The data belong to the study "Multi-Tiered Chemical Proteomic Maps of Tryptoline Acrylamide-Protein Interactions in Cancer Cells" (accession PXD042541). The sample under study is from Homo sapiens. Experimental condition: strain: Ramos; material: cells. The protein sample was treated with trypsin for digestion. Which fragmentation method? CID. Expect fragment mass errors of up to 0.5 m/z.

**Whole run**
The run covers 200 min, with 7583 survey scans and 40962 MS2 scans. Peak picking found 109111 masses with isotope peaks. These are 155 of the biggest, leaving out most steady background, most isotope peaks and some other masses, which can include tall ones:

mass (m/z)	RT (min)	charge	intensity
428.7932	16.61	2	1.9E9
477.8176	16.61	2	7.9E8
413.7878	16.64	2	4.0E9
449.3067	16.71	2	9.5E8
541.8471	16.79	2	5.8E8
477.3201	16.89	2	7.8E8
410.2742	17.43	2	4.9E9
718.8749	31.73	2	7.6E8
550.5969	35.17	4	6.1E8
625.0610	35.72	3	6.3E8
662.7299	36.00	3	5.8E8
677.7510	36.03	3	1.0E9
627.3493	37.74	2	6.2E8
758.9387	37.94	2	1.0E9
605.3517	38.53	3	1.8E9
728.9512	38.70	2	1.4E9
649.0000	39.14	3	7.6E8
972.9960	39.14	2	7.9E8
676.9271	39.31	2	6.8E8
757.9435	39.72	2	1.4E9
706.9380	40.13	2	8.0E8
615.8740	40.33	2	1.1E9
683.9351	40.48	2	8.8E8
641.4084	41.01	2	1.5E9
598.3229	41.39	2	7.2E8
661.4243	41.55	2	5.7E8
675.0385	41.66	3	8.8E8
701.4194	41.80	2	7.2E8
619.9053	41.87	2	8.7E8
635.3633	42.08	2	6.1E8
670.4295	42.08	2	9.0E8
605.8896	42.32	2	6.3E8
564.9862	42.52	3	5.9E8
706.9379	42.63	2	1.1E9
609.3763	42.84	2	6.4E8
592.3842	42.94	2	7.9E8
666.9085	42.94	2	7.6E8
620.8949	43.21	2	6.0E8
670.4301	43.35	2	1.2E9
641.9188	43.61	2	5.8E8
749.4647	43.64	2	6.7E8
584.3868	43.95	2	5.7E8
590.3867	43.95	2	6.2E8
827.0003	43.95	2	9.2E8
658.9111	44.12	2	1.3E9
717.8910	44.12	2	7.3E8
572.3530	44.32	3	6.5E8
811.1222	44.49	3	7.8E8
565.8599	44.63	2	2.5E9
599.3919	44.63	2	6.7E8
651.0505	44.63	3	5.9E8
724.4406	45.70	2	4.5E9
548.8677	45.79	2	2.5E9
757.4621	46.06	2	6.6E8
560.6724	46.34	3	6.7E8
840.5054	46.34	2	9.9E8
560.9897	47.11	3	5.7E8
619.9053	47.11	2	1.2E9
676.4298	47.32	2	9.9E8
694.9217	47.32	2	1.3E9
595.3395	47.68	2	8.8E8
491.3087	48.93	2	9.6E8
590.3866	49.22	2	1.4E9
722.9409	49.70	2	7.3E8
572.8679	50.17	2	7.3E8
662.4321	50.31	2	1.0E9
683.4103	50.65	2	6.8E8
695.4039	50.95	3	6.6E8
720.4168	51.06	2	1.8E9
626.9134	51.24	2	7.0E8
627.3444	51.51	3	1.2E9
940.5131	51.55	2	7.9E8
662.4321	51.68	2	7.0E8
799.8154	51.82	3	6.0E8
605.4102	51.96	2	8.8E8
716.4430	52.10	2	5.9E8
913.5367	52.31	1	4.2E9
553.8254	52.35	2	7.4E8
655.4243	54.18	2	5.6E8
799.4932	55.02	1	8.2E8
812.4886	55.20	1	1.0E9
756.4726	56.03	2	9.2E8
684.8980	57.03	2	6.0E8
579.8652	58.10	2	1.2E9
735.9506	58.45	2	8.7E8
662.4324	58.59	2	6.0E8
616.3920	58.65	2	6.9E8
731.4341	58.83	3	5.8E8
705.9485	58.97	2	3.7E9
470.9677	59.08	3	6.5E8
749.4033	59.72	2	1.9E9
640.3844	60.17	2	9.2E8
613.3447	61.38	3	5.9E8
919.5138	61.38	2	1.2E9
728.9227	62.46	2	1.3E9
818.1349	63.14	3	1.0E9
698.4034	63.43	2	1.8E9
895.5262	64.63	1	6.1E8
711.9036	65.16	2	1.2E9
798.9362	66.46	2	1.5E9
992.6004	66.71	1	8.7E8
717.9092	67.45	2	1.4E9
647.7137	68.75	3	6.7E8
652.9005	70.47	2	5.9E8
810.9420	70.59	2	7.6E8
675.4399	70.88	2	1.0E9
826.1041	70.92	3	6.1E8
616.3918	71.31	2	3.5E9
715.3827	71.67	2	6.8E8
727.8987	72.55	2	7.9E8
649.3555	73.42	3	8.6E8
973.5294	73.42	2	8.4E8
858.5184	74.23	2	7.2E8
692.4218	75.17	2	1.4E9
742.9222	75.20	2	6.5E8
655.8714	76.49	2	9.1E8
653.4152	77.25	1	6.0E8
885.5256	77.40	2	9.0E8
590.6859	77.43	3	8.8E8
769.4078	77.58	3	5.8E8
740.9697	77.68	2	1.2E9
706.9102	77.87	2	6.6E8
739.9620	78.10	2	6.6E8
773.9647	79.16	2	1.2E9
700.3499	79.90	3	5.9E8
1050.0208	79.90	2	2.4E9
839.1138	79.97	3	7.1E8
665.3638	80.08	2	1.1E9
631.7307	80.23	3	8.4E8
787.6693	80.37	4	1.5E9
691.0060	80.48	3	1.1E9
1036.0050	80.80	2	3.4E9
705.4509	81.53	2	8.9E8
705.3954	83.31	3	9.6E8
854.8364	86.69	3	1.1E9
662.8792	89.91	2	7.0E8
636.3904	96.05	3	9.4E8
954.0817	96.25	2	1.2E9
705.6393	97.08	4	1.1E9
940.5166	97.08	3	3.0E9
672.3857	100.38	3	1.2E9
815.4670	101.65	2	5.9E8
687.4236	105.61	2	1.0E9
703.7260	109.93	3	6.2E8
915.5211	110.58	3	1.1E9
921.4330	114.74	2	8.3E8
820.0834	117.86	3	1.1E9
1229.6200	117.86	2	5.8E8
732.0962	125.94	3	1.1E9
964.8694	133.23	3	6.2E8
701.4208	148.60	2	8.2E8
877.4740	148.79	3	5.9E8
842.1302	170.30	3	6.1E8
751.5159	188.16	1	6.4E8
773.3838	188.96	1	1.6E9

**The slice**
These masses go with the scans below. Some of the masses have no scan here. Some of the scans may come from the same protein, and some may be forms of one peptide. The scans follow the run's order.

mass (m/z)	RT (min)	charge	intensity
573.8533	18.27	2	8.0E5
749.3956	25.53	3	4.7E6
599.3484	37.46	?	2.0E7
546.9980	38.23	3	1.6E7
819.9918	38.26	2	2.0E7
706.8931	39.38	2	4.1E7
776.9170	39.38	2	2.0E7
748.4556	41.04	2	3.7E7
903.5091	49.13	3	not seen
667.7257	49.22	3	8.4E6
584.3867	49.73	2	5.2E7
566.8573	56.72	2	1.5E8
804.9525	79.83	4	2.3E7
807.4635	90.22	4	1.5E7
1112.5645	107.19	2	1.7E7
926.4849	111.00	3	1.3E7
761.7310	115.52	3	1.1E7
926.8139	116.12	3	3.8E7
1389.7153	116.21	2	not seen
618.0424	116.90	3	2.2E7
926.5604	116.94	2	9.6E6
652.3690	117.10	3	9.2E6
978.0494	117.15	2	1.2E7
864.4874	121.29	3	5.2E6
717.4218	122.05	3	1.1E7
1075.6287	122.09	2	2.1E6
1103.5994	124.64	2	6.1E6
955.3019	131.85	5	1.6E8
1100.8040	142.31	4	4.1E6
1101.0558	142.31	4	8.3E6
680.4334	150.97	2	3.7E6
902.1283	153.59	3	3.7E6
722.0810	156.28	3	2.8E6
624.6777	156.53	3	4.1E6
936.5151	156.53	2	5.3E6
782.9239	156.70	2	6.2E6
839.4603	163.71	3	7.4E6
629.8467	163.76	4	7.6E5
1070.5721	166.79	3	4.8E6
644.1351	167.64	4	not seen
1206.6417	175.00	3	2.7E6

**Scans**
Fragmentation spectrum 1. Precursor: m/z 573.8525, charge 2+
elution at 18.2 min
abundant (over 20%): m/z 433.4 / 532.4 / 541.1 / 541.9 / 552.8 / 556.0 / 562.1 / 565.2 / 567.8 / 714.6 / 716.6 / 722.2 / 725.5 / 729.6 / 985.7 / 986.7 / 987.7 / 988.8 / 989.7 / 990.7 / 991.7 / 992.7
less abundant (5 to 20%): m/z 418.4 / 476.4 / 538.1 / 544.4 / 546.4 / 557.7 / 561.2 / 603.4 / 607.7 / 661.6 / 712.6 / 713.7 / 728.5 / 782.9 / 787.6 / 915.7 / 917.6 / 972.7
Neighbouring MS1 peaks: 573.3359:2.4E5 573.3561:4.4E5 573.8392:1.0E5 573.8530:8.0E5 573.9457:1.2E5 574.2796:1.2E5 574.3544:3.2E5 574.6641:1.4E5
Assignments: y5 (544.4) | y7 (714.6) | b1 (433.4) | b2 (532.4) | b3 (603.4) | b4 (716.6) | b5 (787.6) | b6 (915.7) | b7 (972.7) | precursor-H2O++ (565.2)
Top hit: [TMTpro]-QVALAQGR
Match probability: 99%
Protein: FH1/FH2 domain-containing protein 1 (FHOD1, Q9Y613)

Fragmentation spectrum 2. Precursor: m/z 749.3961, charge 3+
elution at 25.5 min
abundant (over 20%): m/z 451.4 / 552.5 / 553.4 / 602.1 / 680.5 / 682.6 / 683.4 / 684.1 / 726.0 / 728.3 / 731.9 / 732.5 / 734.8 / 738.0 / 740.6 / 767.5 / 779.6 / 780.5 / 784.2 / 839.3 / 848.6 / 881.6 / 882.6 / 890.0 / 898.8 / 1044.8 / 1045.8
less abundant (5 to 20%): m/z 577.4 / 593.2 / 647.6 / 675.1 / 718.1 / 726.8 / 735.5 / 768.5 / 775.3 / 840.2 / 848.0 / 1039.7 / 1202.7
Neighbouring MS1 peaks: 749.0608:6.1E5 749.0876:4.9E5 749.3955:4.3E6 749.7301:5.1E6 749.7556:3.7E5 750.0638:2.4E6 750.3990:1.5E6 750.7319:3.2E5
Assignments: y1 (451.4) | y2 (552.5) | y3 (680.5) | y4 (767.5) | y5 (881.6) | y6 (1044.8) | y9++ (734.8) | b5 (779.6) | b7 (1039.7) | b8 (1202.7) | b8++ (602.1) | b9++ (683.4) | b10++ (740.6) | b11++ (784.2) | b12++ (848.0) | b13++ (898.8) | y2 isotope (553.4) | y4 isotope (768.5) | b5 isotope (780.5) | y5 isotope (882.6) | y6 isotope (1045.8)
Top hit: SDSGK[TMTpro]PYYYNSQTK[TMTpro]
Match probability: 99%
Protein: Pre-mRNA-processing factor 40 homolog A (PRPF40A, O75400)

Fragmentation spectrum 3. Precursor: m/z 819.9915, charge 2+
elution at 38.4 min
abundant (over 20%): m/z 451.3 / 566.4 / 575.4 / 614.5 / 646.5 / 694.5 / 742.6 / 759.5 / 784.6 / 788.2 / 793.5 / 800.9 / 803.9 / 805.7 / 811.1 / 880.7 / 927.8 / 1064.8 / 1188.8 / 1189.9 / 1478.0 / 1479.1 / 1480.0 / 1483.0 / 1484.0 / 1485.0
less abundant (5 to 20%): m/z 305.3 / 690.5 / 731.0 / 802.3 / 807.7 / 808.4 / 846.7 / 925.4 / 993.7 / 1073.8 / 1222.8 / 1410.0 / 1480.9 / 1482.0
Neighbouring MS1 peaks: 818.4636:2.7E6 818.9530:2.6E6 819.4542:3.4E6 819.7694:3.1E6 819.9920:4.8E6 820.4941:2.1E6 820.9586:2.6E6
Assignments: y1 (451.3) | y2 (566.4) | y3 (694.5) | y4 (793.5) | y5 (880.7) | y6 (993.7) | y7 (1064.8) | b3 (575.4) | b4 (646.5) | b5 (759.5) | b6 (846.7) | b8 (1073.8) | b9 (1188.8) | b5-NH3 (742.6) | precursor-H2O++ (811.1) | b9 isotope (1189.9)
Top hit: [TMTpro]-AAQALSVQDK[TMTpro]
Match probability: 99%
Protein: Reduced folate transporter (SLC19A1, P41440)

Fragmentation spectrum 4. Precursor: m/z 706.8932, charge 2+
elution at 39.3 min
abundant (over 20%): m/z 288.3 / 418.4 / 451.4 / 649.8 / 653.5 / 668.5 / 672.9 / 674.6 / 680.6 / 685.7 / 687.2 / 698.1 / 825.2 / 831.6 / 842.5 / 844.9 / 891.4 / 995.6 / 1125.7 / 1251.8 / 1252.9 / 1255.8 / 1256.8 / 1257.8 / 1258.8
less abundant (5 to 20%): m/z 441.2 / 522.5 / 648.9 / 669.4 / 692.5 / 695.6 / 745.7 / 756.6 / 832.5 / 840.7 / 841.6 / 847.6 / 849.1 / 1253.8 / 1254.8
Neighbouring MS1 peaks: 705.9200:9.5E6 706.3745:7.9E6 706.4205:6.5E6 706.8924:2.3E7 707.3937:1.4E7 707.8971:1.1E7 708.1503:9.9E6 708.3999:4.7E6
Assignments: y2 (288.3) | y8 (832.5) | y9 (995.6) | b1 (418.4) | b3 (668.5) | b5 (842.5) | b8 (1125.7) | precursor-H2O++ (698.1)
Top hit: [TMTpro]-LYSSSGPELR
Match probability: 98%
Protein: FH1/FH2 domain-containing protein 1 (FHOD1, Q9Y613)

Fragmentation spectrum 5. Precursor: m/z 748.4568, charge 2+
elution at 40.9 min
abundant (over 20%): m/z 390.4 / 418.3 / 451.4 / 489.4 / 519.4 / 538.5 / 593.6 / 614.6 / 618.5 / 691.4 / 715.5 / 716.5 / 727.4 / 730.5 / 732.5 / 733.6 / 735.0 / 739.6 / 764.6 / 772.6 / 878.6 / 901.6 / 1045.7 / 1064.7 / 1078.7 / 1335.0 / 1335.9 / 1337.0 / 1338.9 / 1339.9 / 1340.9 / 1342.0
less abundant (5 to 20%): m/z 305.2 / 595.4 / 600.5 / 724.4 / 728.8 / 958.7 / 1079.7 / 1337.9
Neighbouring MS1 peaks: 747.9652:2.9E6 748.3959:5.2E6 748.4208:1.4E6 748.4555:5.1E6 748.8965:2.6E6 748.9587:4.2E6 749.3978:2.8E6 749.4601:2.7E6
Assignments: y1 (451.4) | y2 (538.5) | y4 (764.6) | y5 (878.6) | y6++ (489.4) | y7 (1078.7) | b1 (418.3) | b2 (519.4) | b3 (618.5) | b4 (732.5) | b6 (958.7) | b7 (1045.7) | b3-H2O (600.5) | a1 (390.4) | precursor-H2O++ (739.6) | b4 isotope (733.6) | y7 isotope (1079.7)
Top hit: [TMTpro]-ITVNPESK[TMTpro]
Match probability: 99%
Protein: Mucosa-associated lymphoid tissue lymphoma translocation protein 1 (MALT1, Q9UDY8)

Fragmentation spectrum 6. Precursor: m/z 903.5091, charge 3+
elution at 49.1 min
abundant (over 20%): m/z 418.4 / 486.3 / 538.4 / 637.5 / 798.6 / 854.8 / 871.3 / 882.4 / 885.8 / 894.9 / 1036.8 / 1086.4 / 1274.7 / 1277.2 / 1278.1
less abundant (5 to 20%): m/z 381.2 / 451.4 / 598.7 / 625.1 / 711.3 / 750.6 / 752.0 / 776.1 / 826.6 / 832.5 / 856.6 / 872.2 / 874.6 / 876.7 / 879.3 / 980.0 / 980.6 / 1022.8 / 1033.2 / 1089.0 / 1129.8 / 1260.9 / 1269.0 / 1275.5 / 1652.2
Assignments: y1 (451.4) | y2 (538.4) | y3 (637.5) | y4 (750.6) | b6++ (598.7) | b8++ (711.3) | b9++ (776.1) | b10++ (826.6) | b11++ (854.8) | b13++ (980.0) | b14++ (1036.8) | b15++ (1086.4) | b16++ (1129.8) | b7-H2O (1274.7)
Top hit: [TMTpro]-DANK[TMTpro]GTPEETGSYLVSK[TMTpro]
Match probability: 99%
Protein: Mucosa-associated lymphoid tissue lymphoma translocation protein 1 (MALT1, Q9UDY8)

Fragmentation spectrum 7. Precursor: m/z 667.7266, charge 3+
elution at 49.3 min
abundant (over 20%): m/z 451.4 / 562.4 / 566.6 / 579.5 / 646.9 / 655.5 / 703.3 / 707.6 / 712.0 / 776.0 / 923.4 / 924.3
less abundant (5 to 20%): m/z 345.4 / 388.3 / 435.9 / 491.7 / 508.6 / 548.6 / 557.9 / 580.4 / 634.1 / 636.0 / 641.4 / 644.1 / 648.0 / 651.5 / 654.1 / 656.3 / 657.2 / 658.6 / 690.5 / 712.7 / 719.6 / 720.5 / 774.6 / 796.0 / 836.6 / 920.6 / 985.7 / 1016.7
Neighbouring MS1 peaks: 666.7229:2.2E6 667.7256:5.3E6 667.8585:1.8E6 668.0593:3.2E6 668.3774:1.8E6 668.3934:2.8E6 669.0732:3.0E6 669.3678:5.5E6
Assignments: y1 (451.4) | y2 (579.5) | y3 (707.6) | y5 (985.7) | y6++ (557.9) | b4 (774.6) | b6 (1016.7) | b7++ (566.6) | b9++ (712.0) | b10++ (776.0) | y2-NH3 (562.4) | y3-NH3 (690.5) | y2 isotope (580.4)
Top hit: ILDK[TMTpro]LEDYQQK[TMTpro]
Match probability: 99%
Protein: Nuclear pore complex protein Nup160 (NUP160, Q12769)

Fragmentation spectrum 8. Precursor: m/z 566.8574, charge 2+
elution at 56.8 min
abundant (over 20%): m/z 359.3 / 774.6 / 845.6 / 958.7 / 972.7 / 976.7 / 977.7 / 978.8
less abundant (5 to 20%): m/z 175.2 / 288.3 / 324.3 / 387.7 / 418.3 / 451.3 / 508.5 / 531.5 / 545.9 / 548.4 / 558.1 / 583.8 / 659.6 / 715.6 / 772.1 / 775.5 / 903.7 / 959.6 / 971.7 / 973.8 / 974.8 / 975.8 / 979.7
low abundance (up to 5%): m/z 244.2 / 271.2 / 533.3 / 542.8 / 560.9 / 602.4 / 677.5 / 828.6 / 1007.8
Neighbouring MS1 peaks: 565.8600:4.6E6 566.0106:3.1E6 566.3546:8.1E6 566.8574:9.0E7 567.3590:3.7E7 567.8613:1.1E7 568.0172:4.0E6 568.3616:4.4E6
Assignments: y1 (175.2) | y2 (288.3) | y3 (359.3) | y5 (602.4) | y6 (715.6) | b1 (418.3) | b2 (531.5) | b3 (659.6) | b4 (774.6) | b5 (845.6) | b6 (958.7) | y2-NH3 (271.2) | b5-NH3 (828.6) | precursor-H2O++ (558.1) | b4 isotope (775.5) | b6 isotope (959.6)
Top hit: [TMTpro]-LLQDAIR
Match probability: 50%
Alternative assignments: [TMTpro]-LLQDALR (confidence 50%)
Leucine and isoleucine cannot be told apart here.
Protein: Breakpoint cluster region protein (BCR, P11274) (or a close relative)

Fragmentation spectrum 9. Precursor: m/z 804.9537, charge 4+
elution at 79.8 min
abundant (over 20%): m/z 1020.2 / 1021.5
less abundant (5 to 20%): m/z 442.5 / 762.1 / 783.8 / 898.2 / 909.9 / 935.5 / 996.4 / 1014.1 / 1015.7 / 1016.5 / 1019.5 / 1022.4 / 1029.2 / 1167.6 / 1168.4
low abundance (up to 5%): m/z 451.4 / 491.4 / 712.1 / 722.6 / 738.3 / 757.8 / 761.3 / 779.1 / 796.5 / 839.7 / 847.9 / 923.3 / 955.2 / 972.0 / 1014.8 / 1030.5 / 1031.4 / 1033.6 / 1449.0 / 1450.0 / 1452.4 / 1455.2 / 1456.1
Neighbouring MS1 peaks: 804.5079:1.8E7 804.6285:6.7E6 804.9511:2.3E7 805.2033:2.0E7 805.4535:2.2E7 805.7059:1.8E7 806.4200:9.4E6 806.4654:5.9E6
Assignments: y1 (451.4) | y2++ (442.5) | y6++ (712.1) | y15+++ (909.9) | b1 (491.4) | b5 (935.5) | b10++ (898.2) | b11++ (955.2) | b14++ (1167.6) | b12-H2O++ (1019.5)
Top hit: [TMTpro]-WGEEEAELNK[TMTpro]NFYDK[TMTpro]K[TMTpro]
Match probability: 90%
Protein: Cysteine--tRNA ligase, cytoplasmic (CARS1, P49589)

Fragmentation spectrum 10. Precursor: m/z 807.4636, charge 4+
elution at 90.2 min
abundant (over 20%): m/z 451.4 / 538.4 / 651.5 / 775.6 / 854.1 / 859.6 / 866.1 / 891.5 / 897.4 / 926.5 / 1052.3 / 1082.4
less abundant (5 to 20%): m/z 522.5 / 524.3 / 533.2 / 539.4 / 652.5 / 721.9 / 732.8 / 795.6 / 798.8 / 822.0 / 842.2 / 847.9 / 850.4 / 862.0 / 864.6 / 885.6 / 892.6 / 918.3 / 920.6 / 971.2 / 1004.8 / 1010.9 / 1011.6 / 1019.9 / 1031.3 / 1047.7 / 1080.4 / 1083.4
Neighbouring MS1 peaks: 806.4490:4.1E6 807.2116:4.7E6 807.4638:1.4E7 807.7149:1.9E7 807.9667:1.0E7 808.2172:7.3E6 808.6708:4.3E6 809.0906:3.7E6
Assignments: y1 (451.4) | y2 (538.4) | y3 (651.5) | y10++ (862.0) | y14++ (1082.4) | y15+++ (866.1) | y17+++ (971.2) | b6++ (533.2) | b12++ (1019.9) | b16+++ (822.0) | b17+++ (859.6) | b18+++ (897.4) | b19+++ (926.5) | b6-NH3 (1047.7) | y2 isotope (539.4) | y3 isotope (652.5)
Top hit: QSTWEK[TMTpro]PDDLK[TMTpro]TPAEQLLSK[TMTpro]
Match probability: 95%
Alternative assignments: [TMTpro]-NWYLPAPEVSPRNPPHFRLISK[TMTpro] (confidence 5%)
The fragments do not clearly separate these candidates.
Protein: Pre-mRNA-processing factor 40 homolog A (PRPF40A, O75400)

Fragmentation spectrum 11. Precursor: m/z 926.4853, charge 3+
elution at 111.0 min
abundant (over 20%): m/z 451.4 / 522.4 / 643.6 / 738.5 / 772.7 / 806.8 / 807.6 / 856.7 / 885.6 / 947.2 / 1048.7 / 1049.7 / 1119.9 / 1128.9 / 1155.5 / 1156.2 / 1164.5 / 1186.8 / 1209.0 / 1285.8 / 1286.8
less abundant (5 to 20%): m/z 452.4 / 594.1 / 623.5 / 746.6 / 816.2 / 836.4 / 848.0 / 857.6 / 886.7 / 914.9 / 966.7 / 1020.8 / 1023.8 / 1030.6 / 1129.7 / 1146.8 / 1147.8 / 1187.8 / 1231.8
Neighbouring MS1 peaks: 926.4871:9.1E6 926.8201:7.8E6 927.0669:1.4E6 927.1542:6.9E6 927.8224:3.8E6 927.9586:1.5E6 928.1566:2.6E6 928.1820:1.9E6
Assignments: y1 (451.4) | y2 (522.4) | y3 (623.5) | y4 (738.5) | y5 (885.6) | y6 (1048.7) | b4 (746.6) | b6 (966.7) | b7 (1023.8) | b8 (1186.8) | b8++ (594.1) | b9 (1285.8) | b9++ (643.6) | b12++ (772.7) | b13++ (816.2) | b15++ (947.2) | b16++ (1020.8) | b18++ (1128.9) | b19++ (1164.5) | y6-H2O (1030.6) | b14-H2O++ (856.7) | y1 isotope (452.4) | y5 isotope (886.7) | y6 isotope (1049.7) | b8 isotope (1187.8) | b9 isotope (1286.8)
Top hit: [TMTpro]-IVDNGYGYVSNGSVYFDTAK[TMTpro]
Match probability: 99%
Protein: Cysteine--tRNA ligase, cytoplasmic (CARS1, P49589)

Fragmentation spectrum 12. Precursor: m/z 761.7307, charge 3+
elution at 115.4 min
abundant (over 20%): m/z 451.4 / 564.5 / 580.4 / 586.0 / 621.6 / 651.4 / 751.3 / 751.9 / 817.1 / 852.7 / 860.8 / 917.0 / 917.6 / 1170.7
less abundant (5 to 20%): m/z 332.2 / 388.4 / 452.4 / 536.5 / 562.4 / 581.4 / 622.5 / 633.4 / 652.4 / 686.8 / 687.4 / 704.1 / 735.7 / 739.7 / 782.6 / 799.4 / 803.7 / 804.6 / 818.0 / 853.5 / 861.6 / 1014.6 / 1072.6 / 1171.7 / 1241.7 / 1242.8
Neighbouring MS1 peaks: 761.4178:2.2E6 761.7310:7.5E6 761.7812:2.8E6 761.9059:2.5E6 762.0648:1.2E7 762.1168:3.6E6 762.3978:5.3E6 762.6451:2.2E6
Assignments: y1 (451.4) | y2 (580.4) | y3 (651.4) | y4 (782.6) | b6 (1014.6) | b7++ (536.5) | b8 (1170.7) | b8++ (586.0) | b9 (1241.7) | b9++ (621.6) | b10++ (686.8) | b11++ (751.3) | b12++ (817.1) | b13++ (852.7) | b14++ (917.0) | y2-H2O (562.4) | y3-H2O (633.4) | y1 isotope (452.4) | y2 isotope (581.4) | y3 isotope (652.4) | b8 isotope (1171.7) | b9 isotope (1242.8)
Top hit: [TMTpro]-AFVDNYGVAMEMAEK[TMTpro]
Match probability: 99%
Protein: Breakpoint cluster region protein (BCR, P11274)

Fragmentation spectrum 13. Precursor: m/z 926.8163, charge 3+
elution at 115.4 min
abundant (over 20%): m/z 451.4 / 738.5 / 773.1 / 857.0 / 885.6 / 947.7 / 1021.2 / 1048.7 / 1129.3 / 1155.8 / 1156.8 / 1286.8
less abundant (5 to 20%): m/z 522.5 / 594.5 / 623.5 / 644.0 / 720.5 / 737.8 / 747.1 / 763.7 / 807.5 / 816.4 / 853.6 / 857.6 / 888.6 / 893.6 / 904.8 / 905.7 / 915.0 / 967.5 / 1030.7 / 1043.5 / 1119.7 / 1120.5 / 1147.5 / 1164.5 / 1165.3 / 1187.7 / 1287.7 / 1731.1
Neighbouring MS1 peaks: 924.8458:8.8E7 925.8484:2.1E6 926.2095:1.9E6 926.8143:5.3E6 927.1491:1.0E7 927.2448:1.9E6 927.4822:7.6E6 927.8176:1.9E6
Relative to scan 11, the neutral mass is about 0.99 Da heavier. The peaks in common include scan 11's b18++, b19++, y1, y2, y3, y4, y5 and y6.
Assignments: y1 (451.4) | y2 (522.5) | y3 (623.5) | y4 (738.5) | y5 (885.6) | y6 (1048.7) | y11++ (747.1) | b6 (967.5) | b8 (1187.7) | b8++ (594.5) | b9 (1286.8) | b9++ (644.0) | b12++ (773.1) | b13++ (816.4) | b14 (1731.1) | b15++ (947.7) | b16++ (1021.2) | b18++ (1129.3) | b19++ (1164.5) | y4-H2O (720.5) | y6-H2O (1030.7) | b13-H2O++ (807.5) | b14-H2O++ (857.0) | b19-H2O++ (1155.8) | b9 isotope (1287.7)
Top hit: [TMTpro]-IVDN[Deamidated]GYGYVSNGSVYFDTAK[TMTpro]
Match probability: 90%
Protein: Cysteine--tRNA ligase, cytoplasmic (CARS1, P49589)

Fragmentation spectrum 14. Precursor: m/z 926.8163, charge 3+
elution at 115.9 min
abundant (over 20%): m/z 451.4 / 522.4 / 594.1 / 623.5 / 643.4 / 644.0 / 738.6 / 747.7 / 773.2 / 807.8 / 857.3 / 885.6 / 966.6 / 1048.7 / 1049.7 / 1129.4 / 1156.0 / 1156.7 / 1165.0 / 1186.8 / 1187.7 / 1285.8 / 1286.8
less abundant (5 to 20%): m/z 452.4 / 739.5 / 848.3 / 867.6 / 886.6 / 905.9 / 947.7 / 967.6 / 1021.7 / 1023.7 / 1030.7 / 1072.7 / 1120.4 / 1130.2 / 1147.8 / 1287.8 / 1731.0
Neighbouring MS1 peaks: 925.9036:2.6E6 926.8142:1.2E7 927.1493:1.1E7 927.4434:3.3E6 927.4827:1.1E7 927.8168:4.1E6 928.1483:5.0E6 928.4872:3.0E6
Same precursor as scan 13 and at about the same time. A modification may sit on another residue here, which would move the fragments between the two sites. Shared peaks include scan 13's b18++, b19++, y1, y2, y3, y4, y5 and y6.
Assignments: y1 (451.4) | y2 (522.4) | y3 (623.5) | y4 (738.6) | y5 (885.6) | y6 (1048.7) | y7 (1147.8) | y11++ (747.7) | b6 (966.6) | b7 (1023.7) | b8 (1186.8) | b8++ (594.1) | b9 (1285.8) | b12++ (773.2) | b14 (1731.0) | b15++ (947.7) | b18++ (1129.4) | b19++ (1165.0) | y5-H2O (867.6) | y6-H2O (1030.7) | b13-H2O++ (807.8) | b14-H2O++ (857.3) | b18-H2O++ (1120.4) | b19-H2O++ (1156.0) | y1 isotope (452.4) | y4 isotope (739.5) | y5 isotope (886.6) | b6 isotope (967.6) | y6 isotope (1049.7) | b8 isotope (1187.7) | b9 isotope (1286.8)
Top hit: [TMTpro]-IVDNGYGYVSN[Deamidated]GSVYFDTAK[TMTpro]
Match probability: 75%
Alternative assignments: [TMTpro]-IVDN[Deamidated]GYGYVSNGSVYFDTAK[TMTpro] (confidence 20%)
Too few site-determining ions to place the modification firmly.
Protein: Cysteine--tRNA ligase, cytoplasmic (CARS1, P49589)

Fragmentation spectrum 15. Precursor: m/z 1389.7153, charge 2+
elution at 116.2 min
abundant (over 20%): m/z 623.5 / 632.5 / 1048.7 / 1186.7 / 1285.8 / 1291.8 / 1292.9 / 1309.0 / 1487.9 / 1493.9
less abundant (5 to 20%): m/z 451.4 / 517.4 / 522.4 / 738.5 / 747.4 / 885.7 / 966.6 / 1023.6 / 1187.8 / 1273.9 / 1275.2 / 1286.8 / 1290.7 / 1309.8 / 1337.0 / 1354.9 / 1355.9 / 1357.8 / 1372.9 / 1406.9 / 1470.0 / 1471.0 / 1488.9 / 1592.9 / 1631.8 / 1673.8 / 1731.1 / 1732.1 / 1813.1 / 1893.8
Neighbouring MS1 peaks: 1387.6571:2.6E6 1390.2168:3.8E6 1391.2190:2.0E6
Same neutral mass as scan 13, at another charge. A modification may sit on another residue here, which would move the fragments between the two sites. Recurring here: that scan's b14, y1, y2, y3, y4, y5, y6 and y11++.
Assignments: y1 (451.4) | y2 (522.4) | y3 (623.5) | y4 (738.5) | y5 (885.7) | y6 (1048.7) | y9 (1291.8) | y10 (1406.9) | y11 (1493.9) | y11++ (747.4) | y12 (1592.9) | y14 (1813.1) | b2 (517.4) | b3 (632.5) | b6 (966.6) | b7 (1023.6) | b8 (1186.7) | b9 (1285.8) | b10 (1372.9) | b11 (1487.9) | b13 (1631.8) | b14 (1731.1) | b15 (1893.8) | y9-H2O (1273.9) | b10-H2O (1354.9) | b11-H2O (1470.0) | b8 isotope (1187.8) | b9 isotope (1286.8) | y9 isotope (1292.9) | b10-H2O isotope (1355.9) | b11 isotope (1488.9) | b14 isotope (1732.1)
Top hit: [TMTpro]-IVDNGYGYVSN[Deamidated]GSVYFDTAK[TMTpro]
Match probability: 99%
Protein: Cysteine--tRNA ligase, cytoplasmic (CARS1, P49589)

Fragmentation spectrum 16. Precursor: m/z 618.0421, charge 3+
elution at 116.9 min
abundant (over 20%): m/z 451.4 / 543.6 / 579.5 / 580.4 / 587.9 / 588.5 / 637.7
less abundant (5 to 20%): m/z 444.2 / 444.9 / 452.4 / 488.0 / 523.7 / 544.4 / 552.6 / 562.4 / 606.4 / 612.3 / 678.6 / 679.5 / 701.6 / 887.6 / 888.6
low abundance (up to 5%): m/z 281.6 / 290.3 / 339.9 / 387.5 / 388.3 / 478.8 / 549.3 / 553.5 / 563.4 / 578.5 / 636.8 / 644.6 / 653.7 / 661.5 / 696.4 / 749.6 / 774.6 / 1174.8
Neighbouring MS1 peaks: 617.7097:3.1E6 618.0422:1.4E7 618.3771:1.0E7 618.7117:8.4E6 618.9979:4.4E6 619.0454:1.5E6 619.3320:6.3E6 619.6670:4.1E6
Assignments: y1 (451.4) | y2 (579.5) | y2++ (290.3) | y3 (678.6) | y3++ (339.9) | y4 (749.6) | b5 (774.6) | b6 (887.6) | b6++ (444.2) | b7++ (488.0) | b8++ (552.6) | b9++ (587.9) | b10++ (637.7) | b11++ (701.6) | y2-NH3 (562.4) | b8-H2O++ (543.6) | precursor-H2O+++ (612.3) | y1 isotope (452.4) | y2-NH3 isotope (563.4) | y2 isotope (580.4) | y3 isotope (679.5) | b6 isotope (888.6)
Top hit: [TMTpro]-LGADLLSEAVQK[TMTpro]
Match probability: 99%
Protein: Probable ATP-dependent RNA helicase DDX59 (DDX59, Q5T1V6)

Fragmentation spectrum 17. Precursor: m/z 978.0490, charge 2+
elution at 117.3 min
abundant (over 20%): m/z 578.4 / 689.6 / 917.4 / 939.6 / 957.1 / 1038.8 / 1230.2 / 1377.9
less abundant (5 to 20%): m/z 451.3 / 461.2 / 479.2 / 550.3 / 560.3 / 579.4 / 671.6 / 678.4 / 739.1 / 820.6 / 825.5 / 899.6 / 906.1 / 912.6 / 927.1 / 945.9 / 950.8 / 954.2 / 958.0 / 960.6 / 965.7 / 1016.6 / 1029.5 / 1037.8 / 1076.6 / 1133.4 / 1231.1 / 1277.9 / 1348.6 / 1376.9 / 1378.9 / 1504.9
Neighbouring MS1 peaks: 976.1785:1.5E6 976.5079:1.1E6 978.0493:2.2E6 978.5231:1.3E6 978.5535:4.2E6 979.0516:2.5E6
Assignments: y2 (579.4) | y3 (678.4) | y4 (825.5) | y5 (939.6) | y6 (1038.8) | y9 (1377.9) | y9++ (689.6) | y10++ (739.1) | y11++ (820.6) | b4 (479.2) | b5 (578.4) | b8 (917.4) | b9 (1016.6) | b12 (1376.9) | b13 (1504.9) | b4-H2O (461.2) | b5-H2O (560.3) | b8-H2O (899.6) | a5 (550.3) | y1 or a4 (451.3) | y9 isotope (1378.9)
Top hit: VSEYVPEIVNFVQK[TMTpro]
Match probability: 99%
Protein: Cysteine--tRNA ligase, cytoplasmic (CARS1, P49589)

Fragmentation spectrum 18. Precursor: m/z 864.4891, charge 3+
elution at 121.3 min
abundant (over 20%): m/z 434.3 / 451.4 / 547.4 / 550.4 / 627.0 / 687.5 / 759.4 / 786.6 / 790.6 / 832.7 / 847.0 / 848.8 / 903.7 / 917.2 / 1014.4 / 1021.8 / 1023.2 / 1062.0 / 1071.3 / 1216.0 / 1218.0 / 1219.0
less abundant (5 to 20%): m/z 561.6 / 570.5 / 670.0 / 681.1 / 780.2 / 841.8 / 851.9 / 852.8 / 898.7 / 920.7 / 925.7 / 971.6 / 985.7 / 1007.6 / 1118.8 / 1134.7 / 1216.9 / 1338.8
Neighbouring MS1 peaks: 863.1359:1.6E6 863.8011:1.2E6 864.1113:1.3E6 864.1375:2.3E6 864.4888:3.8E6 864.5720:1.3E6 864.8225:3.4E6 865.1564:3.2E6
Assignments: y1 (451.4) | y2 (550.4) | y3 (687.5) | y4 (786.6) | y6 (971.6) | y7 (1118.8) | y14++ (917.2) | y16++ (1023.2) | b1 (434.3) | b2 (547.4) | b4 (759.4) | b10++ (681.1) | b14++ (903.7) | b16++ (1021.8) | b17++ (1071.3)
Top hit: [TMTpro]-EIPN[Deamidated]GNTSELIFNAVHVK[TMTpro]
Match probability: 95%
Protein: Mucosa-associated lymphoid tissue lymphoma translocation protein 1 (MALT1, Q9UDY8)

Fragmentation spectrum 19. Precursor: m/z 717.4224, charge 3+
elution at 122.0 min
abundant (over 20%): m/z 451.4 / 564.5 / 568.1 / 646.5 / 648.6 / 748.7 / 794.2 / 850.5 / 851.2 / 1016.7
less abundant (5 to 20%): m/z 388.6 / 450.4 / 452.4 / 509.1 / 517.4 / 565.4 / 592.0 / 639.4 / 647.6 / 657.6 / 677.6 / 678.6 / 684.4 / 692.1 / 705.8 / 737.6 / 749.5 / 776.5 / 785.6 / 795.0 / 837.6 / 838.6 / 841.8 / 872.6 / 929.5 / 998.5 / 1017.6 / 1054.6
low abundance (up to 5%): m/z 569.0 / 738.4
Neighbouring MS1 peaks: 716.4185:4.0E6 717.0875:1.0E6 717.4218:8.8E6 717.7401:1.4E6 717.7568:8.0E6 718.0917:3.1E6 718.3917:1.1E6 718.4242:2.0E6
Assignments: y1 (451.4) | y2 (564.5) | y3 (677.6) | y4 (837.6) | y7++ (568.1) | b2 (517.4) | b3 (646.5) | b5 (872.6) | b6 (929.5) | b7 (1016.7) | b7++ (509.1) | b10++ (657.6) | b11++ (737.6) | b12++ (794.2) | b13++ (850.5) | b9-H2O++ (592.0) | b10-H2O++ (648.6) | b13-H2O++ (841.8) | y1 isotope (452.4) | y2 isotope (565.4) | b3 isotope (647.6) | y3 isotope (678.6) | y4 isotope (838.6) | b7 isotope (1017.6)
Top hit: [TMTpro]-VLEPEGSPSLC[Carbamidomethyl]LLK[TMTpro]
Match probability: 99%
Protein: Mucosa-associated lymphoid tissue lymphoma translocation protein 1 (MALT1, Q9UDY8)

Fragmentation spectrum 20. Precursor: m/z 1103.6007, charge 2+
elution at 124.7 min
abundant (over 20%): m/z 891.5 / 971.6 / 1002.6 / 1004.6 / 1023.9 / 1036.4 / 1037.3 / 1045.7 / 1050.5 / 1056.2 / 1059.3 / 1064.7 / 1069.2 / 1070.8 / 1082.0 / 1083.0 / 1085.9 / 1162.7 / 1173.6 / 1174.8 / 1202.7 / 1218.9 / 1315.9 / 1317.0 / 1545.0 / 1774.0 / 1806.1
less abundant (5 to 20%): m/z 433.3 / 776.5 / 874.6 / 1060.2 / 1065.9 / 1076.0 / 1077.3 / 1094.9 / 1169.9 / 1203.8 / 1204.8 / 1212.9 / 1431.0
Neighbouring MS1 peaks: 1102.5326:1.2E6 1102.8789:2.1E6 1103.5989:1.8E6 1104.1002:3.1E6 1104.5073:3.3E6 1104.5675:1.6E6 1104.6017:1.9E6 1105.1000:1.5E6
Assignments: y9 (1002.6) | y11 (1202.7) | y12 (1315.9) | y13 (1431.0) | y14 (1545.0) | y16 (1774.0) | b1 (433.3) | b4 (776.5) | b5 (891.5) | b6 (1004.6) | b14 (1806.1) | y7 or b5-NH3 (874.6) | precursor-H2O++ (1094.9) | y11 isotope (1203.8) | y12 isotope (1317.0)
Top hit: [TMTpro]-QTQNDLVTGANLMDIIR
Match probability: 99%
Protein: Probable ATP-dependent RNA helicase DDX59 (DDX59, Q5T1V6)

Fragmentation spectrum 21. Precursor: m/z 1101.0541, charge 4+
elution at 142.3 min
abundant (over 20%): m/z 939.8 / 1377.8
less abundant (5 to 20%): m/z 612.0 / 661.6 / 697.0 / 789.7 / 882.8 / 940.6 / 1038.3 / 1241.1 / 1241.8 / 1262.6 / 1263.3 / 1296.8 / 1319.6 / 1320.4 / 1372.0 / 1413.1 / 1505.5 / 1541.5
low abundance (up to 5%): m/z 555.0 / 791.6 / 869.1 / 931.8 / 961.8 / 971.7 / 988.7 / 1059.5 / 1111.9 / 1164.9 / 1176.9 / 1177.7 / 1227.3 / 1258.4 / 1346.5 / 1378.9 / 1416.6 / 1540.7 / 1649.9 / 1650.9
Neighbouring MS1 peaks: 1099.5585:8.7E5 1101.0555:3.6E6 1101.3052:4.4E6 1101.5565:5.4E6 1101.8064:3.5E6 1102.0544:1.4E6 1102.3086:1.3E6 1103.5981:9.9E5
Assignments: y21++ (1262.6) | y22++ (1319.6) | y23++ (1413.1) | y25++ (1505.5) | y26++ (1540.7) | b5 (971.7) | b6++ (555.0) | b7++ (612.0) | b8++ (661.6) | b9++ (697.0) | b11++ (789.7) | b13++ (939.8) | b14++ (988.7) | b18++ (1241.1) | b20++ (1346.5) | b32+++ (1377.8)
Top hit: [TMTpro]-YINFEHNVAGQWN[Deamidated]PVFMQPLPEEEIVIRDDQDPR
Match probability: 45%
Alternative assignments: [TMTpro]-YINFEHNVAGQWNPVFMQ[Deamidated]PLPEEEIVIRDDQDPR (confidence 10%); [TMTpro]-YINFEHNVAGQWNPVFMQPLPEEEIVIRDDQ[Deamidated]DPR (confidence 10%); [TMTpro]-YINFEHNVAGQ[Deamidated]WNPVFMQPLPEEEIVIRDDQDPR (confidence 5%); another sequence or form (confidence 30%)
Too few site-determining ions to place the modification firmly.
Protein: Nuclear pore complex protein Nup160 (NUP160, Q12769), if the peptide is right

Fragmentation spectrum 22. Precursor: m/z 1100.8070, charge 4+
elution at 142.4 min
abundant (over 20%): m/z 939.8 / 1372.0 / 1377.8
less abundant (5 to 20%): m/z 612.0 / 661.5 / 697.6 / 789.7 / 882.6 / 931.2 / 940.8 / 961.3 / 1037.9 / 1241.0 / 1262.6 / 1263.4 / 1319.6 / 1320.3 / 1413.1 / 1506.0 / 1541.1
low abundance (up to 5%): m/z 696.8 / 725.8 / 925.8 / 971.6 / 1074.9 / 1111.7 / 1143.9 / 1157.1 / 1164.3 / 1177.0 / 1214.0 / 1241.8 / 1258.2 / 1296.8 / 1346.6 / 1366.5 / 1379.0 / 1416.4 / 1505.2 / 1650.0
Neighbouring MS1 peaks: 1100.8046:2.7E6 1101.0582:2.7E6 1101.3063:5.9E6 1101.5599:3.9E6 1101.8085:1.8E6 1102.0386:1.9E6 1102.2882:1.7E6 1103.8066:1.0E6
Assignments: y16++ (961.3) | y19++ (1164.3) | y21++ (1262.6) | y22++ (1319.6) | b5 (971.6) | b7++ (612.0) | b8++ (661.5) | b9++ (696.8) | b11++ (789.7) | b12++ (882.6) | b13++ (939.8) | b18++ (1241.0)
Top hit: [TMTpro]-YINFEHNVAGQWNPVFMQPLPEEEIVIRDDQDPR
Match probability: 90%
Protein: Nuclear pore complex protein Nup160 (NUP160, Q12769)

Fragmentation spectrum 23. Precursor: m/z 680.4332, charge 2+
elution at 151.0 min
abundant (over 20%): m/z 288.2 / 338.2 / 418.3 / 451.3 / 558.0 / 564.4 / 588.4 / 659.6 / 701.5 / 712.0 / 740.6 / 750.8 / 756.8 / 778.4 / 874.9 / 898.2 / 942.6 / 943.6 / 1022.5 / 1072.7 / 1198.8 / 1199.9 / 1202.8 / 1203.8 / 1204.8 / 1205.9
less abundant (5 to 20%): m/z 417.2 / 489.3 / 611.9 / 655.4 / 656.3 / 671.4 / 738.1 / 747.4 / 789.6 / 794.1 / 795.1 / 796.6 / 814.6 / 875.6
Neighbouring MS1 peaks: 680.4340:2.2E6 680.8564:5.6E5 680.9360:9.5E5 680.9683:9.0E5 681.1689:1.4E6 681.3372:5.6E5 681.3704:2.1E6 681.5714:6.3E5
Assignments: y2 (288.2) | y3 (417.2) | y8 (942.6) | b1 (418.3) | b2 (489.3) | b3 (588.4) | b4 (701.5) | b5 (814.6) | b7 (1072.7) | b5-H2O (796.6) | precursor-H2O++ (671.4)
Top hit: [TMTpro]-LAVILEELR
Match probability: 99%
Protein: Transmembrane and coiled-coil domain protein 3 (TMCC3, Q9ULS5)

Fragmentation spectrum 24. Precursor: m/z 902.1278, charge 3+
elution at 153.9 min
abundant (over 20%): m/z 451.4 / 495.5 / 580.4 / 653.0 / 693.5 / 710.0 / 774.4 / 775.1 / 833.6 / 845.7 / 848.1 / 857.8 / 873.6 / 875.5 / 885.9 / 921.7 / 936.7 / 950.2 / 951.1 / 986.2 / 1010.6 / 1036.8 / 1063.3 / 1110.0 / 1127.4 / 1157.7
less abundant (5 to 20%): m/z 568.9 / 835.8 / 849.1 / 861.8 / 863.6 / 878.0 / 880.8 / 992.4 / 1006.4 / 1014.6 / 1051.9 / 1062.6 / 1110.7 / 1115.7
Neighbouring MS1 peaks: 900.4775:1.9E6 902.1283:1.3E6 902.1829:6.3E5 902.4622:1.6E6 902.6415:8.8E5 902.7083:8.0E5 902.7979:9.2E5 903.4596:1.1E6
Assignments: y1 (451.4) | y5 (833.6) | y6++ (495.5) | y7++ (568.9) | y9++ (653.0) | y10++ (710.0) | y11++ (774.4) | y12++ (848.1) | y13++ (921.7) | y14++ (986.2) | y15++ (1036.8) | y16++ (1110.0) | b7 (863.6) | b8 (1010.6) | b9 (1157.7) | b15++ (936.7) | b8-H2O (992.4)
Top hit: DIEQFTEFFENPAFRPDGLK[TMTpro]
Match probability: 99%
Protein: Elongator complex protein 3 (ELP3, Q9H9T3)

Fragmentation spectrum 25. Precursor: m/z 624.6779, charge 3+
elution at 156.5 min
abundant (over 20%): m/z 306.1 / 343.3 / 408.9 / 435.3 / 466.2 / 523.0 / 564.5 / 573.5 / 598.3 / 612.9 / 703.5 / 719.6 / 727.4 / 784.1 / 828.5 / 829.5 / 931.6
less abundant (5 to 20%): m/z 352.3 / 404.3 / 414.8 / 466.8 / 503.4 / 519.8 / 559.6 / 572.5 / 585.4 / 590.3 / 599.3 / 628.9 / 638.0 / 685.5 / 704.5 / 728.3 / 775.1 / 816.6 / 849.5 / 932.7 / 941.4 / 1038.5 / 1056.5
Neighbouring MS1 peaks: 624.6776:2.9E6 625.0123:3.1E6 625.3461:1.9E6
Assignments: y2 (306.1) | y3 (435.3) | y4 (598.3) | y5 (727.4) | y6 (828.5) | y6++ (414.8) | y7 (941.4) | y8 (1056.5) | y9++ (585.4) | b1 (404.3) | b2 (503.4) | b3 (590.3) | b4 (703.5) | b5 (816.6) | b5++ (408.9) | b6 (931.6) | b6++ (466.2) | b7++ (523.0) | b8++ (573.5) | b9++ (638.0) | b10++ (719.6) | b11++ (784.1) | b12++ (849.5) | y8-H2O (1038.5) | y8-H2O++ (519.8) | b3-H2O (572.5) | b8-H2O++ (564.5) | b9-H2O++ (628.9) | b11-H2O++ (775.1) | y11++ or b4-H2O (685.5) | y4 isotope (599.3) | b4 isotope (704.5) | y5 isotope (728.3) | y6 isotope (829.5) | b6 isotope (932.7)
Top hit: [TMTpro]-VVSLLDLTEYEMR
Match probability: 99%
Protein: Mucosa-associated lymphoid tissue lymphoma translocation protein 1 (MALT1, Q9UDY8)

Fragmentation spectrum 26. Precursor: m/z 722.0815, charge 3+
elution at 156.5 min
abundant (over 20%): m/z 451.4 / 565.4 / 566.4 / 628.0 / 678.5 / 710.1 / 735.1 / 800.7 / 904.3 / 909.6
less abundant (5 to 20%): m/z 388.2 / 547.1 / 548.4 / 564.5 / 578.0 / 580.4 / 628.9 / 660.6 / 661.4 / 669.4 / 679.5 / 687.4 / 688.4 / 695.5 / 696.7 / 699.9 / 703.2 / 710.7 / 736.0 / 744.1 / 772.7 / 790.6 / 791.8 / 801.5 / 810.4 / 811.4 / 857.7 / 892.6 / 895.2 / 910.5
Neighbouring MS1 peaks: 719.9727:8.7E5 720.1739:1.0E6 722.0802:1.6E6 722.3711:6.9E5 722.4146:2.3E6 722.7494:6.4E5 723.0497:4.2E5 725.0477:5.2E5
Assignments: y1 (451.4) | y2 (565.4) | y3 (678.5) | y5 (892.6) | y13++ (904.3) | b8 (810.4) | b9 (909.6) | b13++ (687.4) | b14++ (744.1) | b15++ (800.7) | b16++ (857.7) | y2-NH3 (548.4) | y3-NH3 (661.4) | y2 isotope (566.4) | y3 isotope (679.5) | b8 isotope (811.4) | b9 isotope (910.5)
Top hit: NGADPELLVYTVTLINK[TMTpro]
Match probability: 99%
Protein: FH1/FH2 domain-containing protein 1 (FHOD1, Q9Y613)

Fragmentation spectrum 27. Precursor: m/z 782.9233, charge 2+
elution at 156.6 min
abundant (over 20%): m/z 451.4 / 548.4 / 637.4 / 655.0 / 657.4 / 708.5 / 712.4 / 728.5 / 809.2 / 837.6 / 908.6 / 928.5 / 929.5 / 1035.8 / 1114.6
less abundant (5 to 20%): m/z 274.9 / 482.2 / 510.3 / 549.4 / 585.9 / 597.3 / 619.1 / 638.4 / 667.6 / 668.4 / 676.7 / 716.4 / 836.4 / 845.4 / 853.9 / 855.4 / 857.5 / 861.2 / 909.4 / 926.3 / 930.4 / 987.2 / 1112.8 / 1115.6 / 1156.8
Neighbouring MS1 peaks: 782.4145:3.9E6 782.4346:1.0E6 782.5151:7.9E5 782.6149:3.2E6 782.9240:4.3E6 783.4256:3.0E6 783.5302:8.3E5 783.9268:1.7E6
Assignments: y1 (451.4) | y2 (637.4) | y3 (708.5) | y4 (837.6) | y5 (908.6) | y7 (1112.8) | y9++ (655.0) | y10++ (712.4) | b5 (510.3) | b6 (657.4) | b7 (728.5) | b8 (857.5) | b9 (928.5) | b10 (1114.6) | y2 isotope (638.4) | y5 isotope (909.4) | b9 isotope (929.5) | b10 isotope (1115.6)
Top hit: [Acetyl]-VDPVGFAEAWK[TMTpro]
Match probability: 99%
Protein: Breakpoint cluster region protein (BCR, P11274)

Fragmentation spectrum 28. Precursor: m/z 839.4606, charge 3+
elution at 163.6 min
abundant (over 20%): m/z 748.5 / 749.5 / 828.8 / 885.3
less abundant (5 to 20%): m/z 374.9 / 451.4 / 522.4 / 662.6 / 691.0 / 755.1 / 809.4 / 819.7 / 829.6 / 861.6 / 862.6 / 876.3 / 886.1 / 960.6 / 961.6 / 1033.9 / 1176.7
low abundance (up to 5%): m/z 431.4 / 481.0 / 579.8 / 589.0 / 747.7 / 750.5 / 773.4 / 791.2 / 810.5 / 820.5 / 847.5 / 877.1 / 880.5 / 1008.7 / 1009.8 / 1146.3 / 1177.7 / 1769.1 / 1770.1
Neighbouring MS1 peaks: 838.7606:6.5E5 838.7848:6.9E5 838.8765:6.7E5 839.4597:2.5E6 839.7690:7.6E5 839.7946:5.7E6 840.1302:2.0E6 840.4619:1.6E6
Assignments: y1 (451.4) | y2 (522.4) | y4 (748.5) | y4++ (374.9) | y5 (861.6) | y5++ (431.4) | y6 (1008.7) | b5 (847.5) | b6 (960.6) | b9++ (662.6) | b10++ (691.0) | b11++ (755.1) | b12++ (828.8) | b13 (1769.1) | b13++ (885.3) | b16++ (1033.9) | b8-H2O++ (579.8) | y4 isotope (749.5) | y5 isotope (862.6) | b6 isotope (961.6) | y6 isotope (1009.8)
Top hit: [TMTpro]-GQEDLLSEFGQFLPEAK[TMTpro]
Match probability: 99%
Protein: Paired amphipathic helix protein Sin3b (SIN3B, O75182)

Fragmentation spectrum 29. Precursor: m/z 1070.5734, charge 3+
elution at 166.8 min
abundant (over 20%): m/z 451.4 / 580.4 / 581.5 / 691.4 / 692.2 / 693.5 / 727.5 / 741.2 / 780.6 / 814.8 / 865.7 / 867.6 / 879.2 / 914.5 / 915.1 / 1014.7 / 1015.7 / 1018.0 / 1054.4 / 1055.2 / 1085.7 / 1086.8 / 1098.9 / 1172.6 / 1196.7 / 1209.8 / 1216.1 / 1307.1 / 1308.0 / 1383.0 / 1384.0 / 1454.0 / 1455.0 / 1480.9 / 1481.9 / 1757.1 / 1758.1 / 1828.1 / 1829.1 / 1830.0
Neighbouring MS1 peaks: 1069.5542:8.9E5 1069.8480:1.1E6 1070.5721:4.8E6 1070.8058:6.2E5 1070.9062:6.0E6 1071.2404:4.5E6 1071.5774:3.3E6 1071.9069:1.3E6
Assignments: y1 (451.4) | y2 (580.4) | y3 (693.5) | y4 (780.6) | y5 (867.6) | y6 (1014.7) | y7 (1085.7) | y10 (1383.0) | y10++ (692.2) | y11 (1454.0) | y11++ (727.5) | y14++ (915.1) | b9 (1196.7) | b12 (1480.9) | b12++ (741.2) | b13++ (814.8) | b14 (1757.1) | b14++ (879.2) | b15 (1828.1) | b15++ (914.5) | b19++ (1098.9) | b20++ (1172.6) | b18-H2O++ (1054.4) | y13++ or b6 (865.7) | y2 isotope (581.5) | y6 isotope (1015.7) | y7 isotope (1086.8) | y10 isotope (1384.0) | y11 isotope (1455.0) | b12 isotope (1481.9) | b14 isotope (1758.1)
Top hit: [TMTpro]-GVSGFIDSEQGVFEAPTVAFSSLEK[TMTpro]
Match probability: 99%
Protein: Thioredoxin domain-containing protein 11 (TXNDC11, Q6PKC3)

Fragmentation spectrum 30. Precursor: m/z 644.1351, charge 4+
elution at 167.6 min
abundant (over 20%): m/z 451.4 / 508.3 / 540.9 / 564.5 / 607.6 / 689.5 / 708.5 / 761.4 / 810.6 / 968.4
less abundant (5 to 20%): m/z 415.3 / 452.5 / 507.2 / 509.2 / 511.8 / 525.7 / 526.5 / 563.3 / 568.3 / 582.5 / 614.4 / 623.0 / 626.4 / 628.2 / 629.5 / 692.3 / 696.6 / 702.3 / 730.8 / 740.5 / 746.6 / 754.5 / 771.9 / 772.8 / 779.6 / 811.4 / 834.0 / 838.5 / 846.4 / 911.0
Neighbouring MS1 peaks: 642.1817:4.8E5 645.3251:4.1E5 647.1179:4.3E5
Assignments: y1 (451.4) | y2 (508.3) | y4 (754.5) | b5++ (582.5) | b7++ (696.6) | b8++ (761.4) | b9++ (810.6) | b10++ (846.4) | b12++ (968.4) | y1 isotope (452.5) | y2 isotope (509.2)
Top hit: [TMTpro]-K[TMTpro]ITVLLDEVAEDMGK[TMTpro]
Match probability: 99%
Protein: Mucosa-associated lymphoid tissue lymphoma translocation protein 1 (MALT1, Q9UDY8)

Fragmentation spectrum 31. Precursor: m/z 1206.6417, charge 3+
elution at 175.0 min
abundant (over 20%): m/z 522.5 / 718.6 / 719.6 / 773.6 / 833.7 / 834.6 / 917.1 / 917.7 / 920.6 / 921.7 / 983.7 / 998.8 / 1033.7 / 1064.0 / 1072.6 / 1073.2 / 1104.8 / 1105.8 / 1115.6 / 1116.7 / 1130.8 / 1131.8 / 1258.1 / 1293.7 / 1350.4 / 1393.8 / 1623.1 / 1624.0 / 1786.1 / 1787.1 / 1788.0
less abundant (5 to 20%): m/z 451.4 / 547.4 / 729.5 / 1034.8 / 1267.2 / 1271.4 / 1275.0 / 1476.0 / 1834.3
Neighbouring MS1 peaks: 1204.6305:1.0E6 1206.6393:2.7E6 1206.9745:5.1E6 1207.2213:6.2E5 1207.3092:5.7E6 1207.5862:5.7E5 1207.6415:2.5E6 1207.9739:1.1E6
Assignments: y1 (451.4) | y2 (522.5) | y4 (718.6) | y5 (833.7) | y6 (920.6) | y7 (1033.7) | y8 (1104.8) | y10 (1275.0) | y15++ (917.1) | y16++ (998.8) | b2 (547.4) | b4 (773.6) | b6 (983.7) | b7 (1130.8) | b10 (1476.0) | b11 (1623.1) | b12 (1786.1) | b19++ (1258.1) | y4 isotope (719.6) | y5 isotope (834.6) | y6 isotope (921.7) | y7 isotope (1034.8) | y8 isotope (1105.8) | b11 isotope (1624.0) | b12 isotope (1787.1)
Top hit: [TMTpro]-ELPEPLFTDEFYPNFAEGIALSDPVAK[TMTpro]
Match probability: 99%
Protein: Breakpoint cluster region protein (BCR, P11274)

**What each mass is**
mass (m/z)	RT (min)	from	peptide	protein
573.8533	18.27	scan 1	[TMTpro]-QVALAQGR	FHOD1
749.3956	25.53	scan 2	SDSGK[TMTpro]PYYYNSQTK[TMTpro]	PRPF40A
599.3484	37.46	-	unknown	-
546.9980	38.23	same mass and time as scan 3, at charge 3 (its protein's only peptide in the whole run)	[TMTpro]-AAQALSVQDK[TMTpro]	SLC19A1 (rests on one peptide)
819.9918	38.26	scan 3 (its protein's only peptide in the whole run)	[TMTpro]-AAQALSVQDK[TMTpro]	SLC19A1 (rests on one peptide)
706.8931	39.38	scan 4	[TMTpro]-LYSSSGPELR	FHOD1
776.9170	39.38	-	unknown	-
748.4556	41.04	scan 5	[TMTpro]-ITVNPESK[TMTpro]	MALT1
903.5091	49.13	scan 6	[TMTpro]-DANK[TMTpro]GTPEETGSYLVSK[TMTpro]	MALT1
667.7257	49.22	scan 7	ILDK[TMTpro]LEDYQQK[TMTpro]	NUP160
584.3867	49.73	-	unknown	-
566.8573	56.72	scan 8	[TMTpro]-LLQDAIR (I or L uncertain)	BCR (or a close relative)
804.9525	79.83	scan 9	[TMTpro]-WGEEEAELNK[TMTpro]NFYDK[TMTpro]K[TMTpro]	CARS1
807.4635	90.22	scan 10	QSTWEK[TMTpro]PDDLK[TMTpro]TPAEQLLSK[TMTpro]	PRPF40A
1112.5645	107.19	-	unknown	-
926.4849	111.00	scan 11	[TMTpro]-IVDNGYGYVSNGSVYFDTAK[TMTpro]	CARS1
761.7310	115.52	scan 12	[TMTpro]-AFVDNYGVAMEMAEK[TMTpro]	BCR
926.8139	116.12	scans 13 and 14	[TMTpro]-IVDN[Deamidated]GYGYVSNGSVYFDTAK[TMTpro]	CARS1
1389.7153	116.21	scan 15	[TMTpro]-IVDNGYGYVSN[Deamidated]GSVYFDTAK[TMTpro]	CARS1
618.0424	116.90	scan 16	[TMTpro]-LGADLLSEAVQK[TMTpro]	DDX59
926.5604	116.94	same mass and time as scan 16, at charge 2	[TMTpro]-LGADLLSEAVQK[TMTpro]	DDX59
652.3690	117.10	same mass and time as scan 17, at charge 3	VSEYVPEIVNFVQK[TMTpro]	CARS1
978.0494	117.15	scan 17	VSEYVPEIVNFVQK[TMTpro]	CARS1
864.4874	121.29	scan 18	[TMTpro]-EIPN[Deamidated]GNTSELIFNAVHVK[TMTpro]	MALT1
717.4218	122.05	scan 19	[TMTpro]-VLEPEGSPSLC[Carbamidomethyl]LLK[TMTpro]	MALT1
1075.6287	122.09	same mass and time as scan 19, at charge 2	[TMTpro]-VLEPEGSPSLC[Carbamidomethyl]LLK[TMTpro]	MALT1
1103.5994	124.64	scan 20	[TMTpro]-QTQNDLVTGANLMDIIR	DDX59
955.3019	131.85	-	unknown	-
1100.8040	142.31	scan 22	[TMTpro]-YINFEHNVAGQWNPVFMQPLPEEEIVIRDDQDPR	NUP160
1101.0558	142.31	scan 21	[TMTpro]-YINFEHNVAGQWN[Deamidated]PVFMQPLPEEEIVIRDDQDPR (only a guess)	NUP160, if the peptide is right
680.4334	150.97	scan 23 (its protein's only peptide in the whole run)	[TMTpro]-LAVILEELR	TMCC3 (rests on one peptide)
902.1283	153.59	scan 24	DIEQFTEFFENPAFRPDGLK[TMTpro]	ELP3
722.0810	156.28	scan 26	NGADPELLVYTVTLINK[TMTpro]	FHOD1
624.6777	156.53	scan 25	[TMTpro]-VVSLLDLTEYEMR	MALT1
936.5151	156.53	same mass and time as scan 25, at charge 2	[TMTpro]-VVSLLDLTEYEMR	MALT1
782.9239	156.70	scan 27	[Acetyl]-VDPVGFAEAWK[TMTpro]	BCR
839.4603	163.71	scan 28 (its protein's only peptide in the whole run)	[TMTpro]-GQEDLLSEFGQFLPEAK[TMTpro]	SIN3B (rests on one peptide)
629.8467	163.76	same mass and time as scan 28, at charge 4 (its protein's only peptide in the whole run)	[TMTpro]-GQEDLLSEFGQFLPEAK[TMTpro]	SIN3B (rests on one peptide)
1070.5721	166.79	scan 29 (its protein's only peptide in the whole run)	[TMTpro]-GVSGFIDSEQGVFEAPTVAFSSLEK[TMTpro]	TXNDC11 (rests on one peptide)
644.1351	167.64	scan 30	[TMTpro]-K[TMTpro]ITVLLDEVAEDMGK[TMTpro]	MALT1
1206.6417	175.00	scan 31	[TMTpro]-ELPEPLFTDEFYPNFAEGIALSDPVAK[TMTpro]	BCR

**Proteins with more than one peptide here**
- Scans 1, 4 and 26: 3 peptides of FH1/FH2 domain-containing protein 1 (FHOD1, Q9Y613). These scans cover residues 127-136, 267-283 and 455-462 of its 1164 residues.
- Scans 2 and 10: 2 peptides of Pre-mRNA-processing factor 40 homolog A (PRPF40A, O75400). These scans cover residues 165-184 and 192-205 of its 957 residues.
- Scans 5, 6, 18, 19, 25 and 30: 6 peptides of Mucosa-associated lymphoid tissue lymphoma translocation protein 1 (MALT1, Q9UDY8). These scans cover residues 81-94, 129-136, 166-183, 380-392, 524-538 and 645-661 of its 824 residues.
- Scans 7 and 22: 2 peptides of Nuclear pore complex protein Nup160 (NUP160, Q12769). These scans cover residues 421-454 and 1412-1422 of its 1436 residues. Scan 21 may belong here too.
- Scans 8, 12, 27 and 31: 4 peptides of Breakpoint cluster region protein (BCR, P11274). These scans cover residues 2-12, 593-607, 673-679 and 1134-1160 of its 1271 residues. 1 of the peptides could also come from a close relative.
- Scans 9, 11, 13, 14, 15 and 17: 3 peptides of Cysteine--tRNA ligase, cytoplasmic (CARS1, P49589). These scans cover residues 241-274 and 483-498 of its 748 residues.
- Scans 16 and 20: 2 peptides of Probable ATP-dependent RNA helicase DDX59 (DDX59, Q5T1V6). These scans cover residues 455-466 and 594-610 of its 619 residues.